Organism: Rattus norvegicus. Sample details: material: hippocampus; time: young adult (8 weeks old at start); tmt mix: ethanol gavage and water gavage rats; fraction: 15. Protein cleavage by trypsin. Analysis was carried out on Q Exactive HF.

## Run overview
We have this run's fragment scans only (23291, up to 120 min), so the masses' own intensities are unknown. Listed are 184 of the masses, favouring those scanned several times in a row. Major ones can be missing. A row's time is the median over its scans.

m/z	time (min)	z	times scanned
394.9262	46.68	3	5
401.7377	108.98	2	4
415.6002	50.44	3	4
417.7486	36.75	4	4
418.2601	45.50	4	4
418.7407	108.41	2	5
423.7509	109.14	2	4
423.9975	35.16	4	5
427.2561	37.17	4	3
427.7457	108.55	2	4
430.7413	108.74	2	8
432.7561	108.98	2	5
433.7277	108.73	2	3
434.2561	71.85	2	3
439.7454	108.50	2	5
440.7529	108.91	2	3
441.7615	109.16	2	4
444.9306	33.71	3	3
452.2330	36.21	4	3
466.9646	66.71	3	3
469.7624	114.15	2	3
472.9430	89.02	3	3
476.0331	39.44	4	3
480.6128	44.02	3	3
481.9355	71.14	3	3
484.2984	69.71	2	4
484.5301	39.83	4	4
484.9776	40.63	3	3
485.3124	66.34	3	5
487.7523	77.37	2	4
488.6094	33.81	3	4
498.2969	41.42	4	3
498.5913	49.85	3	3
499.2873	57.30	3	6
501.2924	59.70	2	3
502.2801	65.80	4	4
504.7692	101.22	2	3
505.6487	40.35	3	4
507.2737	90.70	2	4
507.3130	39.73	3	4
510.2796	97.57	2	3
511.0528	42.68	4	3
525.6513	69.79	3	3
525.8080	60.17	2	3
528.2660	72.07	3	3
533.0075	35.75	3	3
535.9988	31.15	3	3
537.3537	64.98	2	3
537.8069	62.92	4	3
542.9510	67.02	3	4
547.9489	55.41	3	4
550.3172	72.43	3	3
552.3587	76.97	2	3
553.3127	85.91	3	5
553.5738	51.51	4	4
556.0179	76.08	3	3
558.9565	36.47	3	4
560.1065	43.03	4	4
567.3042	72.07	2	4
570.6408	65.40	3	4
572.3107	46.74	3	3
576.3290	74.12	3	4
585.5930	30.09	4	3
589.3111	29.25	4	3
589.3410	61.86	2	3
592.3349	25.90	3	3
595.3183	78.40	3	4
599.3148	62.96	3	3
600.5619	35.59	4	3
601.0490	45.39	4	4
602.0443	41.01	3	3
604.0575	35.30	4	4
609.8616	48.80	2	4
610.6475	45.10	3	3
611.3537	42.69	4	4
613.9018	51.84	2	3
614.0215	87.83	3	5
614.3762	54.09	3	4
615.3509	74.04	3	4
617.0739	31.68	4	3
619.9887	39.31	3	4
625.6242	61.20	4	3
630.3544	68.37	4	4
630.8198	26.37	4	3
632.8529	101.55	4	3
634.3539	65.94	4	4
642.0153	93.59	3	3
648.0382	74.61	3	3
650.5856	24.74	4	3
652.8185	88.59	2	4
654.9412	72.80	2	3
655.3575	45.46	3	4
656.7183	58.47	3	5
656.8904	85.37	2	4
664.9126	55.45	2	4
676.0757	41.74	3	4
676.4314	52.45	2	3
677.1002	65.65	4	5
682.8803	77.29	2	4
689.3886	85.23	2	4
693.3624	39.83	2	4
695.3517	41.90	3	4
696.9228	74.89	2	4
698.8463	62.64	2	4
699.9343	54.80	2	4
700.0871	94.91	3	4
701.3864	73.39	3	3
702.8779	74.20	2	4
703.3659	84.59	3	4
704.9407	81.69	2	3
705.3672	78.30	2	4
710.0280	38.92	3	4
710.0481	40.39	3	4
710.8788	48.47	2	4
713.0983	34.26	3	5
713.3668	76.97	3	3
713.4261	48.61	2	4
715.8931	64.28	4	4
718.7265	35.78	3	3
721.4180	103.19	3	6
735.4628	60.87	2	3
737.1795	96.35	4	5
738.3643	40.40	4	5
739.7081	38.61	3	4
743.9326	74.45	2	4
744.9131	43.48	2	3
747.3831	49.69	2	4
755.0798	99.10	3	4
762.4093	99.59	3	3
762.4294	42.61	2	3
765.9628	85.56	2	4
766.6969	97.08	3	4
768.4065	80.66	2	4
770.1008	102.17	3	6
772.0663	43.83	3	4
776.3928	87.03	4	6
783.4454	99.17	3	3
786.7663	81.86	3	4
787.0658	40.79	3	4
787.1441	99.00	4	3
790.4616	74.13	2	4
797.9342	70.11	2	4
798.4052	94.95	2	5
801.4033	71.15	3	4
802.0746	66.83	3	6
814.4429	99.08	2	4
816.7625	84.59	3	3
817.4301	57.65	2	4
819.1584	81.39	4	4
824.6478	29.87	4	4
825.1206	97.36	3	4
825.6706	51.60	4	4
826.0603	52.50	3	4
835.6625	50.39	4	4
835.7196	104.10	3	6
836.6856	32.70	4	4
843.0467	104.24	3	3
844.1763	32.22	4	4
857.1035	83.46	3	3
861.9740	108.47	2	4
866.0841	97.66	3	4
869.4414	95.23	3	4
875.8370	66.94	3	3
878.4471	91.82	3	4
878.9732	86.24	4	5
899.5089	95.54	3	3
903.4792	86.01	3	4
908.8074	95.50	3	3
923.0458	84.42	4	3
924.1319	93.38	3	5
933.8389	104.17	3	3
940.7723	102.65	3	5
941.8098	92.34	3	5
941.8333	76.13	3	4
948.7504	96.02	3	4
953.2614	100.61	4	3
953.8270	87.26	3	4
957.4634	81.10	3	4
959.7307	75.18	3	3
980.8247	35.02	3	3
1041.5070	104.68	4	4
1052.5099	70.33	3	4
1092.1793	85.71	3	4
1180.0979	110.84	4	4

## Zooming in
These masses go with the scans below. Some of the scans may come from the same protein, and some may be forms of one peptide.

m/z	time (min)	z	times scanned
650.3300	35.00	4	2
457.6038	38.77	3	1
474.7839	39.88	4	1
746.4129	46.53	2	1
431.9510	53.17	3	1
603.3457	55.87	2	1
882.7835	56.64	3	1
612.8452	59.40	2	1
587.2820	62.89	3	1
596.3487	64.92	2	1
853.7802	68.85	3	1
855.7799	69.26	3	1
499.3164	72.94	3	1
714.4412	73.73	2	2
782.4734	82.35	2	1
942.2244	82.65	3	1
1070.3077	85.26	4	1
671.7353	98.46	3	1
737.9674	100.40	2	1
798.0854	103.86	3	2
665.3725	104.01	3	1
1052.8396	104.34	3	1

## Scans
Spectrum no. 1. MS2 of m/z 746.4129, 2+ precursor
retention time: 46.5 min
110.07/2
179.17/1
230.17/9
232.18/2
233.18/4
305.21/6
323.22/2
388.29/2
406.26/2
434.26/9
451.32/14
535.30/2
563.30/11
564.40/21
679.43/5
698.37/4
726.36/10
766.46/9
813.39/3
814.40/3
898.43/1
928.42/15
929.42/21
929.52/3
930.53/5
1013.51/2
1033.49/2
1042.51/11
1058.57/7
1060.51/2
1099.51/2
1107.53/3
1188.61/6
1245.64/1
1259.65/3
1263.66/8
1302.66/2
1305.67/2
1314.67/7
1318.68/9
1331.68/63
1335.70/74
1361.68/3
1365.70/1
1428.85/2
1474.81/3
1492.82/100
Peptide candidates:
- [TMTpro]-EEYSDLK[TMTpro]: 0.99
Peak labels: y1 = 451.32, y2 = 564.40, y3 = 679.43, y4 = 766.46, y5 = 929.52, y6 = 1058.57, b1 = 434.26, b2 = 563.30, b3 = 726.36, b4 = 813.39, b5 = 928.42, a1 = 406.26, a2 = 535.30, a3 = 698.37, intact tag = 305.21

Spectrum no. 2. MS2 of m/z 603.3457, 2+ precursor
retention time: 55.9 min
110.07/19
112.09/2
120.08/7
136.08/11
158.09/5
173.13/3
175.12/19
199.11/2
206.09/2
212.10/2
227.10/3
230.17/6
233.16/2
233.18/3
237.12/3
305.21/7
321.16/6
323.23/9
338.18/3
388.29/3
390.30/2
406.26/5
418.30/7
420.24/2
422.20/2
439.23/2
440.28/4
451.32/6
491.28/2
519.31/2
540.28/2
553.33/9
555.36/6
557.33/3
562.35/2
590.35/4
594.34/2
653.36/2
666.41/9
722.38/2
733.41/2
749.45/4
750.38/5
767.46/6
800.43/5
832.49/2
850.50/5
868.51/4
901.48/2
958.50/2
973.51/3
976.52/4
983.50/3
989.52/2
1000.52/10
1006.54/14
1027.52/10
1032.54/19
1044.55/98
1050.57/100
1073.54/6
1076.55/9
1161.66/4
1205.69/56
Peptide candidates:
- [TMTpro]-TFLTTYR: 0.99
Peak labels: y1 = 175.12, y2 = 338.18, y3 = 439.23, y4 = 540.28, y5 = 653.36, y6 = 800.43, b1 = 406.26, b2 = 553.33, b3 = 666.41, b4 = 767.46, b5 = 868.51, y1-NH3 = 158.09, y2-NH3 = 321.16, y3-NH3 = 422.20, b4-H2O = 749.45, b5-H2O = 850.50, parent-H2O++ = 594.34, parent = 1205.69, imm(R-NH3) = 112.09, imm(F) = 120.08, imm(Y) = 136.08, intact tag = 305.21

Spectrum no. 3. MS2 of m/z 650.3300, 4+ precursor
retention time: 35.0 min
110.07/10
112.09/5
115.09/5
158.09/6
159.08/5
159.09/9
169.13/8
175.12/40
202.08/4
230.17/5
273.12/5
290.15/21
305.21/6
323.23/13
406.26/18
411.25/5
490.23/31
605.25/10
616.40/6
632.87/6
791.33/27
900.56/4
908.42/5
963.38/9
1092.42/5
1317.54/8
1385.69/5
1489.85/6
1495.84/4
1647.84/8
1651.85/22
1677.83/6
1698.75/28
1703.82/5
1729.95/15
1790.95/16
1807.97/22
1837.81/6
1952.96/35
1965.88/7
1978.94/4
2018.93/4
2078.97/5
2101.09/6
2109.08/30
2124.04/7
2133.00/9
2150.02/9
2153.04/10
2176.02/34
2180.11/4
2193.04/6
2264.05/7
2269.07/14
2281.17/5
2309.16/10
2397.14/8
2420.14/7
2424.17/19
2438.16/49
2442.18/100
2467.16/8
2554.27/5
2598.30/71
Peptide candidates:
- [TMTpro]-TPLQRPQRPQEGDWDAEDR: 0.99
Peak labels: y1 = 175.12, y2 = 290.15, y4 = 490.23, y5 = 605.25, y6 = 791.33, y8 = 963.38, y9 = 1092.42, y11 = 1317.54, y14 = 1698.75, y18 = 2193.04, b1 = 406.26, b3 = 616.40, b5 = 900.56, b13 = 1807.97, b15 = 2109.08, b16 = 2180.11, b17 = 2309.16, b18 = 2424.17, y1-NH3 = 158.09, y2-NH3 = 273.12, y15-NH3 = 1837.81, y16-NH3 = 1965.88, y17-NH3 = 2078.97, y18-NH3 = 2176.02, b8-NH3++ = 632.87, b10-NH3 = 1489.85, b13-NH3 = 1790.95, a17 = 2281.17, parent = 2598.30, imm(R-NH3) = 112.09, imm(W) = 159.09, intact tag = 305.21

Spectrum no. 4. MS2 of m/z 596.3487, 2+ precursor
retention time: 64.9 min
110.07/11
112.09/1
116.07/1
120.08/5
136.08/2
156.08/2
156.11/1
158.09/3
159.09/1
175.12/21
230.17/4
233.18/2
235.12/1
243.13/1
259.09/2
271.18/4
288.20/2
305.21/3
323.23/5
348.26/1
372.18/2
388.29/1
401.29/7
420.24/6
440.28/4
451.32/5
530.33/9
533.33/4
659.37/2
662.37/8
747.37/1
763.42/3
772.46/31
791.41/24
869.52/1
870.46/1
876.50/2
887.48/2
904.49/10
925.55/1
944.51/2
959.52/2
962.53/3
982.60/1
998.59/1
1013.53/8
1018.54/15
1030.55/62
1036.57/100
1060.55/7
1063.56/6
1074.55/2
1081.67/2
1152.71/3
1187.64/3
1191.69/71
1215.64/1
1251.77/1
Peptide candidates:
- [TMTpro]-DIEEIIR: 0.99
Peak labels: y1 = 175.12, y2 = 288.20, y3 = 401.29, y4 = 530.33, y5 = 659.37, y6 = 772.46, b1 = 420.24, b2 = 533.33, b3 = 662.37, b4 = 791.41, b5 = 904.49, y1-NH3 = 158.09, y2-NH3 = 271.18, a4 = 763.42, a5 = 876.50, parent = 1191.69, IEE internal = 372.18, imm(R-NH3) = 112.09, intact tag = 305.21

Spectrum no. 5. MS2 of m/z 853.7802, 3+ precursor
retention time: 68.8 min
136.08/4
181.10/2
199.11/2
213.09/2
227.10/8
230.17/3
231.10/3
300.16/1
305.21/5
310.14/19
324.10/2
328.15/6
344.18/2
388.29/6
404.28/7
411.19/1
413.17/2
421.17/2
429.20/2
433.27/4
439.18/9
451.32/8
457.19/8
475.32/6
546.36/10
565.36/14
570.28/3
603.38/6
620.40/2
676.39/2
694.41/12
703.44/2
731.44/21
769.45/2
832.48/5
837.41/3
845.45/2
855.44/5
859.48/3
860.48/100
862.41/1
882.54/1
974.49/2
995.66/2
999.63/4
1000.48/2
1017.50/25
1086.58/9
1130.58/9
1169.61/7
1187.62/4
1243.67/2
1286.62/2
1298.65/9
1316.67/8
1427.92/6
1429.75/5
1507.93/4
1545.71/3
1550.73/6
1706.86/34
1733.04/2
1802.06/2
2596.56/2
Peptide candidates:
- [TMTpro]-VAAGQEPETELLYC[Carbamidomethyl]ENK[TMTpro]: 0.99
Peak labels: y1 = 451.32, y2 = 565.36, y3 = 694.41, y5 = 1017.50, y6 = 1130.58, y7 = 1243.67, b1 = 404.28, b2 = 475.32, b3 = 546.36, b4 = 603.38, b5 = 731.44, b6 = 860.48, b8 = 1086.58, b9 = 1187.62, b10 = 1316.67, b11 = 1429.75, y3-H2O = 676.39, y4-NH3 = 837.41, y5-NH3 = 1000.48, b9-H2O = 1169.61, b10-H2O = 1298.65, a5 = 703.44, a6 = 832.48, EP-CO internal = 199.11, ET-H2O internal = 213.09, EP internal = 227.10, ET internal = 231.10, PET-H2O internal = 310.14, YC[Carbamidomethyl] internal = 324.10, PET internal = 328.15, TEL internal = 344.18, EPET internal = 457.19, PETEL internal = 570.28, imm(Y) = 136.08, intact tag = 305.21

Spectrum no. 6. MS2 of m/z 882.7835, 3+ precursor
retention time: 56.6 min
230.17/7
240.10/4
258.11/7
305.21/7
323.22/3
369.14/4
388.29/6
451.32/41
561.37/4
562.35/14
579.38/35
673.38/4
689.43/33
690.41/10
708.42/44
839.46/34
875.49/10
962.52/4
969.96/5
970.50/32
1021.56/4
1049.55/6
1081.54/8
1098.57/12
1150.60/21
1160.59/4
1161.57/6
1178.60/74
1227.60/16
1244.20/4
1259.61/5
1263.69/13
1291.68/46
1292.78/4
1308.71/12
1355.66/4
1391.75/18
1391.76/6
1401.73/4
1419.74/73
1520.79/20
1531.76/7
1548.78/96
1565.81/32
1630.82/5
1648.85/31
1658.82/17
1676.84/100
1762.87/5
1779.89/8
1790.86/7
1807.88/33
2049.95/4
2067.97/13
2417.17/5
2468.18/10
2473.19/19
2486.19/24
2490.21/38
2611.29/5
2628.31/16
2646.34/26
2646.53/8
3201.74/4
Peptide candidates:
- [TMTpro]-RLDGESSELQEQMMEQK[TMTpro]: 0.99
Peak labels: y1 = 451.32, y2 = 579.38, y3 = 708.42, y4 = 839.46, y5 = 970.50, y6 = 1098.57, y7 = 1227.60, y8 = 1355.66, b3 = 689.43, b5 = 875.49, b6 = 962.52, b7 = 1049.55, b8 = 1178.60, b9 = 1291.68, b10 = 1419.74, b11 = 1548.78, b12 = 1676.84, b13 = 1807.88, b14++ = 969.96, b15 = 2067.97, y2-H2O = 561.37, y2-NH3 = 562.35, y3-H2O = 690.41, y6-NH3 = 1081.54, b8-H2O = 1160.59, b8-NH3 = 1161.57, b10-H2O = 1401.73, b11-NH3 = 1531.76, b12-H2O = 1658.82, b13-NH3 = 1790.86, b15-H2O = 2049.95, a7 = 1021.56, a8 = 1150.60, a9 = 1263.69, a10 = 1391.75, a11 = 1520.79, a12 = 1648.85, a13 = 1779.89, parent = 2646.34, QE-H2O internal = 240.10, QE internal = 258.11, intact tag = 305.21

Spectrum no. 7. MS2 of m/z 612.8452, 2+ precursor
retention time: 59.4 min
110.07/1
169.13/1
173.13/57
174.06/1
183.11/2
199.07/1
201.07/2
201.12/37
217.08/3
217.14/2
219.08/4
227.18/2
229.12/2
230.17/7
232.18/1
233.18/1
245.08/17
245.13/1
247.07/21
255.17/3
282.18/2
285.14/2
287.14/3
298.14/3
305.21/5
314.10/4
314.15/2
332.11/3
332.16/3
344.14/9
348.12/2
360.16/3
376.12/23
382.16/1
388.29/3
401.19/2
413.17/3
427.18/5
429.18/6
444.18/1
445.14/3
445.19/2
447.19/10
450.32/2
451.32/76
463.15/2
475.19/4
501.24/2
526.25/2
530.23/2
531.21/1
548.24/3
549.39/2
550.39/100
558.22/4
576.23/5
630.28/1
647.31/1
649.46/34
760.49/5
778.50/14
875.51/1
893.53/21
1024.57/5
Peptide candidates:
- SLMDEVVK[TMTpro]: 0.99
Peak labels: y1 = 451.32, y2 = 550.39, y3 = 649.46, y4 = 778.50, y5 = 893.53, y6 = 1024.57, b2 = 201.12, b3 = 332.16, b4 = 447.19, b5 = 576.23, y4-H2O = 760.49, y5-H2O = 875.51, b2-H2O = 183.11, b3-H2O = 314.15, b4-H2O = 429.18, b5-H2O = 558.22, a2 = 173.13, a5 = 548.24, DE-CO internal = 217.08, LM-CO internal = 217.14, MD-CO internal = 219.08, EV internal = 229.12, DE internal = 245.08, LM internal = 245.13, MD internal = 247.07, DEV internal = 344.14, LMD internal = 360.16, MDE internal = 376.12, MDEV internal = 475.19, intact tag = 305.21

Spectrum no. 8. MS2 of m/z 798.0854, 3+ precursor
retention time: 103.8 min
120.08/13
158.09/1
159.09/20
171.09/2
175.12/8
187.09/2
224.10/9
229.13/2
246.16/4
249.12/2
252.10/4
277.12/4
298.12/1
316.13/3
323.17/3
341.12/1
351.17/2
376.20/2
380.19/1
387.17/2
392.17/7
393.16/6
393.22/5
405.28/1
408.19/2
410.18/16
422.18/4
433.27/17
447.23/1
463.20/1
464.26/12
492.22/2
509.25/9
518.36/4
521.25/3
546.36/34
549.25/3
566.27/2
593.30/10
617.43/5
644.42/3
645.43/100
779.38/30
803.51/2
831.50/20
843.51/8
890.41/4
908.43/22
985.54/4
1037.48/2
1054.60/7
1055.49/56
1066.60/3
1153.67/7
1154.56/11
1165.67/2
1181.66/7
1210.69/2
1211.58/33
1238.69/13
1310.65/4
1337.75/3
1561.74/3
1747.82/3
Peptide candidates:
- [TMTpro]-QIVWN[Ammonia-loss]GPVGVFEWEAFAR: 0.70
- another sequence or form: 0.30
Peak labels: y1 = 175.12, y2 = 246.16, y3 = 393.22, y4 = 464.26, y5 = 593.30, y6 = 779.38, y7 = 908.43, y8 = 1055.49, y9 = 1154.56, y10 = 1211.58, y11 = 1310.65, y14 = 1561.74, y15 = 1747.82, b1 = 433.27, b2 = 546.36, b3 = 645.43, b4 = 831.50, b6 = 985.54, b8 = 1181.66, b9 = 1238.69, b10 = 1337.75, y1-NH3 = 158.09, y2-NH3 = 229.13, y3-NH3 = 376.20, y4-NH3 = 447.23, y7-H2O = 890.41, y8-H2O = 1037.48, a1 = 405.28, a2 = 518.36, a3 = 617.43, a4 = 803.51, a8 = 1153.67, a9 = 1210.69, FE-CO internal = 249.12, N[Ammonia-loss]GP internal = 252.10, FE internal = 277.12, EW-H2O internal = 298.12, EW internal = 316.13, WN[Ammonia-loss]G internal = 341.12, N[Ammonia-loss]GPV internal = 351.17, WEA internal = 387.17, FEW internal = 463.20, imm(F) = 120.08, imm(W) = 159.09

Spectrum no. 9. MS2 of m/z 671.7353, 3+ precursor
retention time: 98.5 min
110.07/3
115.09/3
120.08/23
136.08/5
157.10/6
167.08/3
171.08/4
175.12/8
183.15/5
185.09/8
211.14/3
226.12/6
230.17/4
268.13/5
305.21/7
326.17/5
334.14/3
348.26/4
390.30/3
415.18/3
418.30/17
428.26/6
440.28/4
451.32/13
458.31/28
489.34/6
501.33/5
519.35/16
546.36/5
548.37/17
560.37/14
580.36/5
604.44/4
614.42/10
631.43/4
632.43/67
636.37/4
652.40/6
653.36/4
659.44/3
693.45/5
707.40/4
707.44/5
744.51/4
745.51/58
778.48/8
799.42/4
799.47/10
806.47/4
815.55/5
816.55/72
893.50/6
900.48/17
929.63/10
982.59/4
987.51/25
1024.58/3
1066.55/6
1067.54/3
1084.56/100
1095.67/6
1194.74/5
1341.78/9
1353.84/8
Peptide candidates:
- [TMTpro]-ITLLALPSTEPDGLLR: 0.99
Peak labels: y1 = 175.12, y4 = 458.31, y7 = 799.42, y8 = 900.48, y9 = 987.51, y10 = 1084.56, b1 = 418.30, b2 = 519.35, b3 = 632.43, b4 = 745.51, b5 = 816.55, b6 = 929.63, y6-NH3 = 653.36, y10-H2O = 1066.55, y10-NH3 = 1067.54, b2-H2O = 501.33, b3-H2O = 614.42, a1 = 390.30, a3 = 604.44, PS-CO internal = 157.10, PS-H2O internal = 167.08, LP-CO internal = 183.15, PS internal = 185.09, LP internal = 211.14, PSTE internal = 415.18, intact tag = 305.21

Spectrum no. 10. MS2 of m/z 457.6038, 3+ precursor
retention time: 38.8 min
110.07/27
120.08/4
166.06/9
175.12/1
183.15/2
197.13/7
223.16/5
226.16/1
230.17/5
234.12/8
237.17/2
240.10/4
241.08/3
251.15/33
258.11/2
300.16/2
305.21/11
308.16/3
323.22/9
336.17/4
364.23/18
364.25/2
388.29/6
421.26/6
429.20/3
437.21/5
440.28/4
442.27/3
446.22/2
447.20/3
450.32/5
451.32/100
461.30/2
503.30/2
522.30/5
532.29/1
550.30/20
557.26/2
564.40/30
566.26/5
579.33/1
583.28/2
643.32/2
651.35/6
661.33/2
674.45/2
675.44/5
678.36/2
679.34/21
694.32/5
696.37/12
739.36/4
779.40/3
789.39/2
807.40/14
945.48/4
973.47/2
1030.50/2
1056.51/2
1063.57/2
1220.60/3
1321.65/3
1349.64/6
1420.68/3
Peptide candidates:
- IHLGEEQLK[TMTpro]: 0.99
Peak labels: y1 = 451.32, y1++ = 226.16, y2 = 564.40, b2 = 251.15, b3 = 364.23, b4 = 421.26, b5 = 550.30, b6 = 679.34, b7 = 807.40, y3-H2O = 674.45, y3-NH3 = 675.44, b5-H2O = 532.29, b6-H2O = 661.33, b7-H2O = 789.39, a2 = 223.16, a5 = 522.30, a6 = 651.35, a7 = 779.40, EQ-H2O internal = 240.10, EQ internal = 258.11, LGE internal = 300.16, LGEE internal = 429.20, HLGE internal = 437.21, imm(H) = 110.07, intact tag = 305.21

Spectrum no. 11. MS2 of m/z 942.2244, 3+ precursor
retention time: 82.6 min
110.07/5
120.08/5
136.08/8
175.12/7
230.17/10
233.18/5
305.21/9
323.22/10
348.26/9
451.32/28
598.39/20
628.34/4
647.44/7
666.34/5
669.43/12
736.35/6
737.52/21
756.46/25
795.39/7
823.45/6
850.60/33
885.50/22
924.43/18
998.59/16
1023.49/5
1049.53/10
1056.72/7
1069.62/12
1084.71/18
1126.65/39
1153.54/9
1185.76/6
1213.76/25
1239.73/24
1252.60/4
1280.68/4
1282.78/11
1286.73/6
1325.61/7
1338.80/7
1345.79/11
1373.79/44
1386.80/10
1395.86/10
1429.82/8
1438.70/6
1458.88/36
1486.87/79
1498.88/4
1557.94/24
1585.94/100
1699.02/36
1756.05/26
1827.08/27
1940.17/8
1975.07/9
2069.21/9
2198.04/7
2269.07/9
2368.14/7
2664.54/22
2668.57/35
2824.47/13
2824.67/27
Peptide candidates:
- [TMTpro]-K[TMTpro]IPHEC[Carbamidomethyl]LVIGALESAFK[TMTpro]: 0.99
Peak labels: y1 = 451.32, y2 = 598.39, y3 = 669.43, y4 = 756.46, y5 = 885.50, y6 = 998.59, y7 = 1069.62, y8 = 1126.65, y9 = 1239.73, y10 = 1338.80, y15 = 1975.07, b1 = 737.52, b2 = 850.60, b4 = 1084.71, b5 = 1213.76, b6 = 1373.79, b7 = 1486.87, b8 = 1585.94, b9 = 1699.02, b10 = 1756.05, b11 = 1827.08, b12 = 1940.17, b13 = 2069.21, a4 = 1056.72, a5 = 1185.76, a6 = 1345.79, a7 = 1458.88, a8 = 1557.94, parent = 2824.67, PHEC[Carbamidomethyl]LV internal = 736.35, imm(H) = 110.07, imm(F) = 120.08, intact tag = 305.21

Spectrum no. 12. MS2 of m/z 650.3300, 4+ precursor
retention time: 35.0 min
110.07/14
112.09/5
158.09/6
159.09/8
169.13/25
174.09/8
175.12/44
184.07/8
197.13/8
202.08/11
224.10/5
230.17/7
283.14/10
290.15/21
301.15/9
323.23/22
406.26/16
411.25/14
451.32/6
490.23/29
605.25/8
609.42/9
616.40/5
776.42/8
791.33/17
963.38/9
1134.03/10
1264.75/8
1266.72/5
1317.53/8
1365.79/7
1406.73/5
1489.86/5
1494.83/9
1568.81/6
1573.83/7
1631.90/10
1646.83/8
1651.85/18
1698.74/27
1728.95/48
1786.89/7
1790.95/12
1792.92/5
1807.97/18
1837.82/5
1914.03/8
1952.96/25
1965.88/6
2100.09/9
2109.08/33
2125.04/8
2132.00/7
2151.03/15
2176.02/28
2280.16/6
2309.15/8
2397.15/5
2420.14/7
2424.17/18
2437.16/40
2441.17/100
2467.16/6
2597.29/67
The same precursor as scan 3 and at about the same time. Shared peaks include scan 3's y1, y2, y4, y5, y6, y8, y11 and y14.
Peptide candidates:
- [TMTpro]-TPLQRPQRPQEGDWDAEDR: 0.99
Peak labels: y1 = 175.12, y2 = 290.15, y4 = 490.23, y5 = 605.25, y6 = 791.33, y8 = 963.38, y11 = 1317.53, y14 = 1698.74, b1 = 406.26, b3 = 616.40, b13 = 1807.97, b15 = 2109.08, b17 = 2309.15, b18 = 2424.17, y1-NH3 = 158.09, y15-NH3 = 1837.82, y16-NH3 = 1965.88, y18-NH3 = 2176.02, b8-NH3 = 1264.75, b10-NH3 = 1489.86, b13-NH3 = 1790.95, imm(R-NH3) = 112.09, imm(W) = 159.09

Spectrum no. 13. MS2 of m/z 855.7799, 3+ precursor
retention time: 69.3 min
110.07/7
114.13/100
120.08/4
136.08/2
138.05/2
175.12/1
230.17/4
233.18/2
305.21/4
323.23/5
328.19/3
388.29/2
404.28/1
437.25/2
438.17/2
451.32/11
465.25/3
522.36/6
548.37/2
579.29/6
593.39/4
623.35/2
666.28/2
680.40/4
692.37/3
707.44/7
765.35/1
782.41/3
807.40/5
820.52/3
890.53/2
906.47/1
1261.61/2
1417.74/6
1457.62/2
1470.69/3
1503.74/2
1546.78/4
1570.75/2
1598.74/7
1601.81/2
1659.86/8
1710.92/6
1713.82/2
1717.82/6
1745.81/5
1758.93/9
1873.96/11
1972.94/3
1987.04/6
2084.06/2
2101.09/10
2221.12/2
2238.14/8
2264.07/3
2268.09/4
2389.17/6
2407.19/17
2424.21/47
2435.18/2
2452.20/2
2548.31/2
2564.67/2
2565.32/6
Peptide candidates: not identified

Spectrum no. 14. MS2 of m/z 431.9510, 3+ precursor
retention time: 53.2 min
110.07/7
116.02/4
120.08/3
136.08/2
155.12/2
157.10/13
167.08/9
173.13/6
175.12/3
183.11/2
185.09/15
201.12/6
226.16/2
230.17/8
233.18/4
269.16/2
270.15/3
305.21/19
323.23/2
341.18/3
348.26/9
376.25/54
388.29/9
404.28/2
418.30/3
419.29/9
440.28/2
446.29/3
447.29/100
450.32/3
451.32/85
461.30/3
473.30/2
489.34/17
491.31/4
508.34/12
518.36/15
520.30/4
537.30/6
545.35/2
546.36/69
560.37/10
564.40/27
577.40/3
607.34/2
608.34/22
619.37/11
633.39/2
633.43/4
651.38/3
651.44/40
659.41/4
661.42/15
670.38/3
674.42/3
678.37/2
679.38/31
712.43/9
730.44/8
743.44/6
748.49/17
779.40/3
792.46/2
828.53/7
Peptide candidates:
- [TMTpro]-AAVPSIK[TMTpro]: 0.99
Peak labels: y1 = 451.32, y1++ = 226.16, y2 = 564.40, y3 = 651.44, y4 = 748.49, b1 = 376.25, b2 = 447.29, b3 = 546.36, b5 = 730.44, y3-H2O = 633.43, b5-H2O = 712.43, a1 = 348.26, a2 = 419.29, a3 = 518.36, PS-CO internal = 157.10, PS-H2O internal = 167.08, SI-CO internal = 173.13, SI-H2O internal = 183.11, PS internal = 185.09, SI internal = 201.12, intact tag = 305.21

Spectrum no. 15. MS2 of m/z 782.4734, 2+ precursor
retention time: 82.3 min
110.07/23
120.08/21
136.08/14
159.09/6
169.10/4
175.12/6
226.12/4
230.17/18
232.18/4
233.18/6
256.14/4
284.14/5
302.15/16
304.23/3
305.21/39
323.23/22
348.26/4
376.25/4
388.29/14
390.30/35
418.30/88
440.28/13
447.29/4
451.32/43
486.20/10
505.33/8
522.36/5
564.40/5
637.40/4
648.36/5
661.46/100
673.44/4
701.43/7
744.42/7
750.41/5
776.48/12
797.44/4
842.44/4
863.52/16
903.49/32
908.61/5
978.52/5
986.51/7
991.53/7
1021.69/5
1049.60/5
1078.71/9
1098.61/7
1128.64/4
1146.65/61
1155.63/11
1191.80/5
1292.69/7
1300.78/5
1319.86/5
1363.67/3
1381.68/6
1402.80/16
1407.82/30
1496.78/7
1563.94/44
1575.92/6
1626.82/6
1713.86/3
Peptide candidates:
- [TMTpro]-LPWSDPLK[TMTpro]: 0.99
Peak labels: y1 = 451.32, y2 = 564.40, y3 = 661.46, y4 = 776.48, y5 = 863.52, y6 = 1049.60, y7 = 1146.65, b1 = 418.30, b3 = 701.43, b5 = 903.49, y7-H2O = 1128.64, a1 = 390.30, a3 = 673.44, parent = 1563.94, PW-CO internal = 256.14, PW internal = 284.14, PWSD internal = 486.20, imm(W) = 159.09, intact tag = 305.21

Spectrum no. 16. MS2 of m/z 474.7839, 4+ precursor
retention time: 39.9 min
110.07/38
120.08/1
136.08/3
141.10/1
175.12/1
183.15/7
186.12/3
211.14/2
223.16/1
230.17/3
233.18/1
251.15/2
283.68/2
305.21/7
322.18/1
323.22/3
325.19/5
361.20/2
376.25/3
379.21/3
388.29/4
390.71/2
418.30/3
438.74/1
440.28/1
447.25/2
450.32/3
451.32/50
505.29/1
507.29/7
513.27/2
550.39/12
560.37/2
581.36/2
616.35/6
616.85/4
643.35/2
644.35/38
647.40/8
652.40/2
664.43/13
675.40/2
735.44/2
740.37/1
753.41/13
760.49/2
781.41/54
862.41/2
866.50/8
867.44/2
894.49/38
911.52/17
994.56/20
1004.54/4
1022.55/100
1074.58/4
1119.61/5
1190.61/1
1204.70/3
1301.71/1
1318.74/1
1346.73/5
Peptide candidates:
- [TMTpro]-AMHHLQPLNVK[TMTpro]: 0.99
Peak labels: y1 = 451.32, y2 = 550.39, y3 = 664.43, b1 = 376.25, b2 = 507.29, b3 = 644.35, b4 = 781.41, b5 = 894.49, b6 = 1022.55, b7 = 1119.61, b8++ = 616.85, b9 = 1346.73, y3-NH3 = 647.40, y4-NH3 = 760.49, b5-H2O++ = 438.74, b6-H2O = 1004.54, a3 = 616.35, a4 = 753.41, a5 = 866.50, a6 = 994.56, a9 = 1318.74, PL-CO internal = 183.15, PL internal = 211.14, HL-CO internal = 223.16, HL internal = 251.15, PLN internal = 325.19, HLQ internal = 379.21, imm(H) = 110.07, intact tag = 305.21

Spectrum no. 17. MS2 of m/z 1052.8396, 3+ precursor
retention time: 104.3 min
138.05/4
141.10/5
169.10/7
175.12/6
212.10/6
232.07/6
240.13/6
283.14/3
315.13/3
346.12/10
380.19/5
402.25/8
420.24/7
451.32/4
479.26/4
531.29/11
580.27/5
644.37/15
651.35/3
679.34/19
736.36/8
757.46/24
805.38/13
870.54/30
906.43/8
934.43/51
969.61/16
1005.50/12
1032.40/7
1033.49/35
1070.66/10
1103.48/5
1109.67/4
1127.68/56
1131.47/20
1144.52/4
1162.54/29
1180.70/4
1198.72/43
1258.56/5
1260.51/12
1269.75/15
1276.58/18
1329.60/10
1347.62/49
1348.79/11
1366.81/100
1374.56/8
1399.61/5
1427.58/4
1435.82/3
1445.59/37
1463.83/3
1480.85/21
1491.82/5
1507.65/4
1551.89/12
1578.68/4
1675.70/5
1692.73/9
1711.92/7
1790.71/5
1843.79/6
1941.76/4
Peptide candidates:
- [TMTpro]-DC[Carbamidomethyl]VGS[Phospho]EVENAC[Carbamidomethyl]ANPAAGTVILLENLR: 0.99
Peak labels: y1 = 175.12, y3 = 402.25, y4 = 531.29, y5 = 644.37, y6 = 757.46, y7 = 870.54, y8 = 969.61, y9 = 1070.66, y10 = 1127.68, y11 = 1198.72, y12 = 1269.75, y13 = 1366.81, y14 = 1480.85, y15 = 1551.89, y16 = 1711.92, b1 = 420.24, b2 = 580.27, b3 = 679.34, b4 = 736.36, b6 = 1032.40, b7 = 1131.47, b8 = 1260.51, b9 = 1374.56, b10 = 1445.59, b13 = 1790.71, y10-H2O = 1109.67, y11-H2O = 1180.70, y13-H2O = 1348.79, y14-NH3 = 1463.83, b5-H3PO4 = 805.38, b6-H3PO4 = 934.43, b7-H3PO4 = 1033.49, b8-H3PO4 = 1162.54, b9-H3PO4 = 1276.58, b10-H3PO4 = 1347.62, b10-H2O = 1427.58, b11-H3PO4 = 1507.65, b12-H3PO4 = 1578.68, b13-H3PO4 = 1692.73, b15-NH3 = 1941.76, a3 = 651.35, a7 = 1103.48, PA-CO internal = 141.10, PA internal = 169.10, NP internal = 212.10, AC[Carbamidomethyl] internal = 232.07, PAA internal = 240.13, ANP internal = 283.14, ENA internal = 315.13, NAC[Carbamidomethyl] internal = 346.12

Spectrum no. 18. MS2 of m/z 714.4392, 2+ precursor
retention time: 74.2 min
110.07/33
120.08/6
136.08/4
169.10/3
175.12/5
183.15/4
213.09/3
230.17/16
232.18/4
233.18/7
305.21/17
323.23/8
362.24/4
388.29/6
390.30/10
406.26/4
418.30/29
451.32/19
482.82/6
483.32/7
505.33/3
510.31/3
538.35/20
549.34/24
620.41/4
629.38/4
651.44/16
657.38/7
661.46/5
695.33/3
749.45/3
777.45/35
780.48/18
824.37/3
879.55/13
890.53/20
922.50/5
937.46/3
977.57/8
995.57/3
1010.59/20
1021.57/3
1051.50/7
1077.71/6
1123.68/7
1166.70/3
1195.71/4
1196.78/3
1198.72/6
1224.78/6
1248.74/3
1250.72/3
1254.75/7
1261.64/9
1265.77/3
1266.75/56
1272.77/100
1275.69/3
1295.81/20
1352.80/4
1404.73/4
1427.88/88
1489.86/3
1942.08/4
Peptide candidates:
- [TMTpro]-LMVELSK[TMTpro]: 0.90
Peak labels: y1 = 451.32, y2 = 538.35, y3 = 651.44, y4 = 780.48, y5 = 879.55, y6 = 1010.59, b1 = 418.30, b2 = 549.34, b4 = 777.45, b5 = 890.53, b6 = 977.57, a1 = 390.30, a3 = 620.41, a4 = 749.45, parent = 1427.88, intact tag = 305.21

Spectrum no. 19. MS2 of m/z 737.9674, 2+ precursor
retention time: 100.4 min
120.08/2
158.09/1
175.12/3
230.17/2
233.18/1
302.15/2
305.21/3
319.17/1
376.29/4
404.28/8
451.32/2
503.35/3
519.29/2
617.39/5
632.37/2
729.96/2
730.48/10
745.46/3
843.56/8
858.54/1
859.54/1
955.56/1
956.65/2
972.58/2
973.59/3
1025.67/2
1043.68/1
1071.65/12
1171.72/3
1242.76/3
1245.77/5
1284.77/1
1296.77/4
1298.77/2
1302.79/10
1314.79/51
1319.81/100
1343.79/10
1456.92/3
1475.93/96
Peptide candidates:
- [TMTpro]-VVNLLLSLSGR: 0.99
Peak labels: y1 = 175.12, y3 = 319.17, y5 = 519.29, y6 = 632.37, y7 = 745.46, y8 = 858.54, y9 = 972.58, y10 = 1071.65, b1 = 404.28, b2 = 503.35, b3 = 617.39, b4 = 730.48, b5 = 843.56, b6 = 956.65, b7 = 1043.68, y1-NH3 = 158.09, y3-NH3 = 302.15, y9-NH3 = 955.56, b7-H2O = 1025.67, a1 = 376.29, intact tag = 305.21

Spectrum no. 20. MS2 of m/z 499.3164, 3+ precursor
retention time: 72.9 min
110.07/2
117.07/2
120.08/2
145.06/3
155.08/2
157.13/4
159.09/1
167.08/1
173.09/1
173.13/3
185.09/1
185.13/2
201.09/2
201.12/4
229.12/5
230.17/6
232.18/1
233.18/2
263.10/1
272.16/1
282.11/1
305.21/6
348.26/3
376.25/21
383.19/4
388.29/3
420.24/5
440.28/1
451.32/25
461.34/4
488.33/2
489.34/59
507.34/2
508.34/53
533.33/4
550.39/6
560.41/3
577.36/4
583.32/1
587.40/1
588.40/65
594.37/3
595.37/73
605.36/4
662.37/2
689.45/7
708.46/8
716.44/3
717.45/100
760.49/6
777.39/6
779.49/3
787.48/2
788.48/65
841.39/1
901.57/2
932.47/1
Peptide candidates:
- [TMTpro]-AIVEALSGK[TMTpro]: 0.99
Peak labels: y1 = 451.32, y2 = 508.34, y3 = 595.37, y4 = 708.46, y5 = 779.49, b1 = 376.25, b2 = 489.34, b3 = 588.40, b4 = 717.45, b5 = 788.48, b6 = 901.57, y3-H2O = 577.36, a1 = 348.26, a2 = 461.34, a3 = 560.41, a4 = 689.45, a5 = 760.49, SG-CO internal = 117.07, SG internal = 145.06, AL-CO internal = 157.13, EA-CO internal = 173.09, LS-CO internal = 173.13, AL internal = 185.13, EA internal = 201.09, LS internal = 201.12, VE internal = 229.12, ALS internal = 272.16, intact tag = 305.21

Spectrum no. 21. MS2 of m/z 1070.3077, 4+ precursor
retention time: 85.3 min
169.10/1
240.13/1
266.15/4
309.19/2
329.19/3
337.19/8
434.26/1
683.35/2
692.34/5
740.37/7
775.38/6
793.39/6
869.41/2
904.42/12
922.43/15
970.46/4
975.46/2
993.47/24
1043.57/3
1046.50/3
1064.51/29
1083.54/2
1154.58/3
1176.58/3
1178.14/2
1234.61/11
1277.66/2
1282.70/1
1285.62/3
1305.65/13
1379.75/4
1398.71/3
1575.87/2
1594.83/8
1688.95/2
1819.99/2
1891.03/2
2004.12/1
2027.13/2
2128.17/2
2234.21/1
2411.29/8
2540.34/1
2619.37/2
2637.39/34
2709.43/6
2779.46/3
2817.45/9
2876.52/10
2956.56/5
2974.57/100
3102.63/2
Peptide candidates:
- [TMTpro]-EEETEAAIGAPPAAPEGPETK[TMTpro]PVLMALTEGPGAEGPR: 0.99
Peak labels: y3 = 329.19, y7 = 683.35, y8 = 740.37, y9 = 869.41, y10 = 970.46, y11 = 1083.54, y12 = 1154.58, y13 = 1285.62, y14 = 1398.71, y16 = 1594.83, y17 = 2027.13, y18 = 2128.17, y21 = 2411.29, y22 = 2540.34, y23 = 2637.39, y25 = 2779.46, y26 = 2876.52, b1 = 434.26, b3 = 692.34, b4 = 793.39, b5 = 922.43, b6 = 993.47, b7 = 1064.51, b9 = 1234.61, b10 = 1305.65, y23-H2O = 2619.37, y27-NH3 = 2956.56, b4-H2O = 775.38, b5-H2O = 904.42, b6-H2O = 975.46, b7-H2O = 1046.50, a10 = 1277.66, AP internal = 169.10, PAA internal = 240.13, APP internal = 266.15, APPA internal = 337.19

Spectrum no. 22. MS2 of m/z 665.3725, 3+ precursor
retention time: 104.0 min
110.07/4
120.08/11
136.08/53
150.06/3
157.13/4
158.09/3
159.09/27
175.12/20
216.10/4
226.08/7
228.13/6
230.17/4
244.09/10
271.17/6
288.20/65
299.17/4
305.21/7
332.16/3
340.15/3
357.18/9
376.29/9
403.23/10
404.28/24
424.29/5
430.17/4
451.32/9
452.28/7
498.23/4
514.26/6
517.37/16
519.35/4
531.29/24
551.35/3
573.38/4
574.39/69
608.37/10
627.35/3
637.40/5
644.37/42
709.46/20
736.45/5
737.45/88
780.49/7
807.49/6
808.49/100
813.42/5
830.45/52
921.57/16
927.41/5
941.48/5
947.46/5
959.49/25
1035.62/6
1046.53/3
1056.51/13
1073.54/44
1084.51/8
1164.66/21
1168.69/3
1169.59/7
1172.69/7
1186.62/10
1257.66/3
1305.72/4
Peptide candidates:
- [TMTpro]-VLGYALNEWLQDIR: 0.99
Peak labels: y1 = 175.12, y2 = 288.20, y3 = 403.23, y4 = 531.29, y5 = 644.37, y6 = 830.45, y7 = 959.49, y8 = 1073.54, y9 = 1186.62, y10 = 1257.66, b1 = 404.28, b2 = 517.37, b3 = 574.39, b4 = 737.45, b5 = 808.49, b6 = 921.57, b7 = 1035.62, b8 = 1164.66, y1-NH3 = 158.09, y2-NH3 = 271.17, y4-NH3 = 514.26, y5-NH3 = 627.35, y6-NH3 = 813.42, y7-H2O = 941.48, y8-NH3 = 1056.51, y9-NH3 = 1169.59, a1 = 376.29, a4 = 709.46, a5 = 780.49, NE-CO internal = 216.10, NE-H2O internal = 226.08, LN internal = 228.13, NE internal = 244.09, ALN internal = 299.17, LNE internal = 357.18, NEW internal = 430.17, imm(Y) = 136.08, imm(W) = 159.09, intact tag = 305.21

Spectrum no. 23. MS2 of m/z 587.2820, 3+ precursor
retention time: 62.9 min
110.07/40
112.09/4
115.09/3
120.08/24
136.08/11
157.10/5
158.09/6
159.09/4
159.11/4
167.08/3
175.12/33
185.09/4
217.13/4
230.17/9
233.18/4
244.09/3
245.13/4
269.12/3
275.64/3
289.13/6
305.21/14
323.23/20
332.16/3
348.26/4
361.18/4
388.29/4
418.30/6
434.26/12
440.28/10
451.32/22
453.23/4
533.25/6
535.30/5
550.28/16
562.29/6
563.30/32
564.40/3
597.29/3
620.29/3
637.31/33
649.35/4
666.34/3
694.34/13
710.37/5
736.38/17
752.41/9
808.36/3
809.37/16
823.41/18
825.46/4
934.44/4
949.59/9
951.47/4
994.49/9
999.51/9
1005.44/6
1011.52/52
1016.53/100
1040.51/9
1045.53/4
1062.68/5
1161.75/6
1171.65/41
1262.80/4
Peptide candidates:
- [TMTpro]-EEMDQSVSPFMR: 0.99
Peak labels: y1 = 175.12, y3 = 453.23, y4 = 550.28, y4++ = 275.64, y5 = 637.31, y6 = 736.38, y7 = 823.41, y8 = 951.47, b1 = 434.26, b2 = 563.30, b3 = 694.34, b4 = 809.37, y1-NH3 = 158.09, y2-NH3 = 289.13, y4-NH3 = 533.25, y5-NH3 = 620.29, y8-NH3 = 934.44, a2 = 535.30, a3 = 666.34, SPF internal = 332.16, imm(R-NH3) = 112.09, imm(F) = 120.08, intact tag = 305.21

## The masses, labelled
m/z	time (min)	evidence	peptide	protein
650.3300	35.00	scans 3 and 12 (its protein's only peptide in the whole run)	[TMTpro]-TPLQRPQRPQEGDWDAEDR	Phrf1 (rests on one peptide)
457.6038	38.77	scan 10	IHLGEEQLK[TMTpro]	Shroom2
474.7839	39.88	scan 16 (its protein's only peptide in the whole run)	[TMTpro]-AMHHLQPLNVK[TMTpro]	Abtb3 (rests on one peptide)
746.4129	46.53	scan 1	[TMTpro]-EEYSDLK[TMTpro]	Atrn
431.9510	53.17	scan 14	[TMTpro]-AAVPSIK[TMTpro]	Pgk1
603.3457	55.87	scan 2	[TMTpro]-TFLTTYR	Sos1
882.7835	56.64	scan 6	[TMTpro]-RLDGESSELQEQMMEQK[TMTpro]	Myh14
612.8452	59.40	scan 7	SLMDEVVK[TMTpro]	Pgk1
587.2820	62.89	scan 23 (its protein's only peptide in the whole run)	[TMTpro]-EEMDQSVSPFMR	Sult1d1 (rests on one peptide)
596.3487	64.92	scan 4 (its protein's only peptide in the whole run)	[TMTpro]-DIEEIIR	Slc25a24 (rests on one peptide)
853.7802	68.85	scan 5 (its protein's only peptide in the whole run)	[TMTpro]-VAAGQEPETELLYC[Carbamidomethyl]ENK[TMTpro]	Hint3 (rests on one peptide)
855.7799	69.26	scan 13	unknown	-
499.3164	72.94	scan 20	[TMTpro]-AIVEALSGK[TMTpro]	Park7
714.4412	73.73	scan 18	[TMTpro]-LMVELSK[TMTpro]	-
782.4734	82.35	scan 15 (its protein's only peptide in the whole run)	[TMTpro]-LPWSDPLK[TMTpro]	Thumpd3 (rests on one peptide)
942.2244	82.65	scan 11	[TMTpro]-K[TMTpro]IPHEC[Carbamidomethyl]LVIGALESAFK[TMTpro]	Ppm1h
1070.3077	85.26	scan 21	[TMTpro]-EEETEAAIGAPPAAPEGPETK[TMTpro]PVLMALTEGPGAEGPR	Trim28
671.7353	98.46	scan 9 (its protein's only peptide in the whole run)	[TMTpro]-ITLLALPSTEPDGLLR	Ppp1r21 (rests on one peptide)
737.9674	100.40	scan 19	[TMTpro]-VVNLLLSLSGR	Shroom2
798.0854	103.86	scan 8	[TMTpro]-QIVWN[Ammonia-loss]GPVGVFEWEAFAR (uncertain)	Pgk1, if the peptide is right
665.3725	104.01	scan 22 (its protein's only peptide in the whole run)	[TMTpro]-VLGYALNEWLQDIR	Atg2a (rests on one peptide)
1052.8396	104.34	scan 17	[TMTpro]-DC[Carbamidomethyl]VGS[Phospho]EVENAC[Carbamidomethyl]ANPAAGTVILLENLR	Pgk1

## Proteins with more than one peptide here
- Scans 7, 14 and 17: 3 peptides of Phosphoglycerate kinase 1 (Pgk1, P16617). These scans cover residues 42-48, 98-123 and 354-361 of its 417 residues. Scan 8 may belong here too.
- Scans 10 and 19: 2 peptides of Protein Shroom2 (Shroom2, Q7TP36). These scans cover residues 1305-1315 and 1403-1411 of its 1423 residues.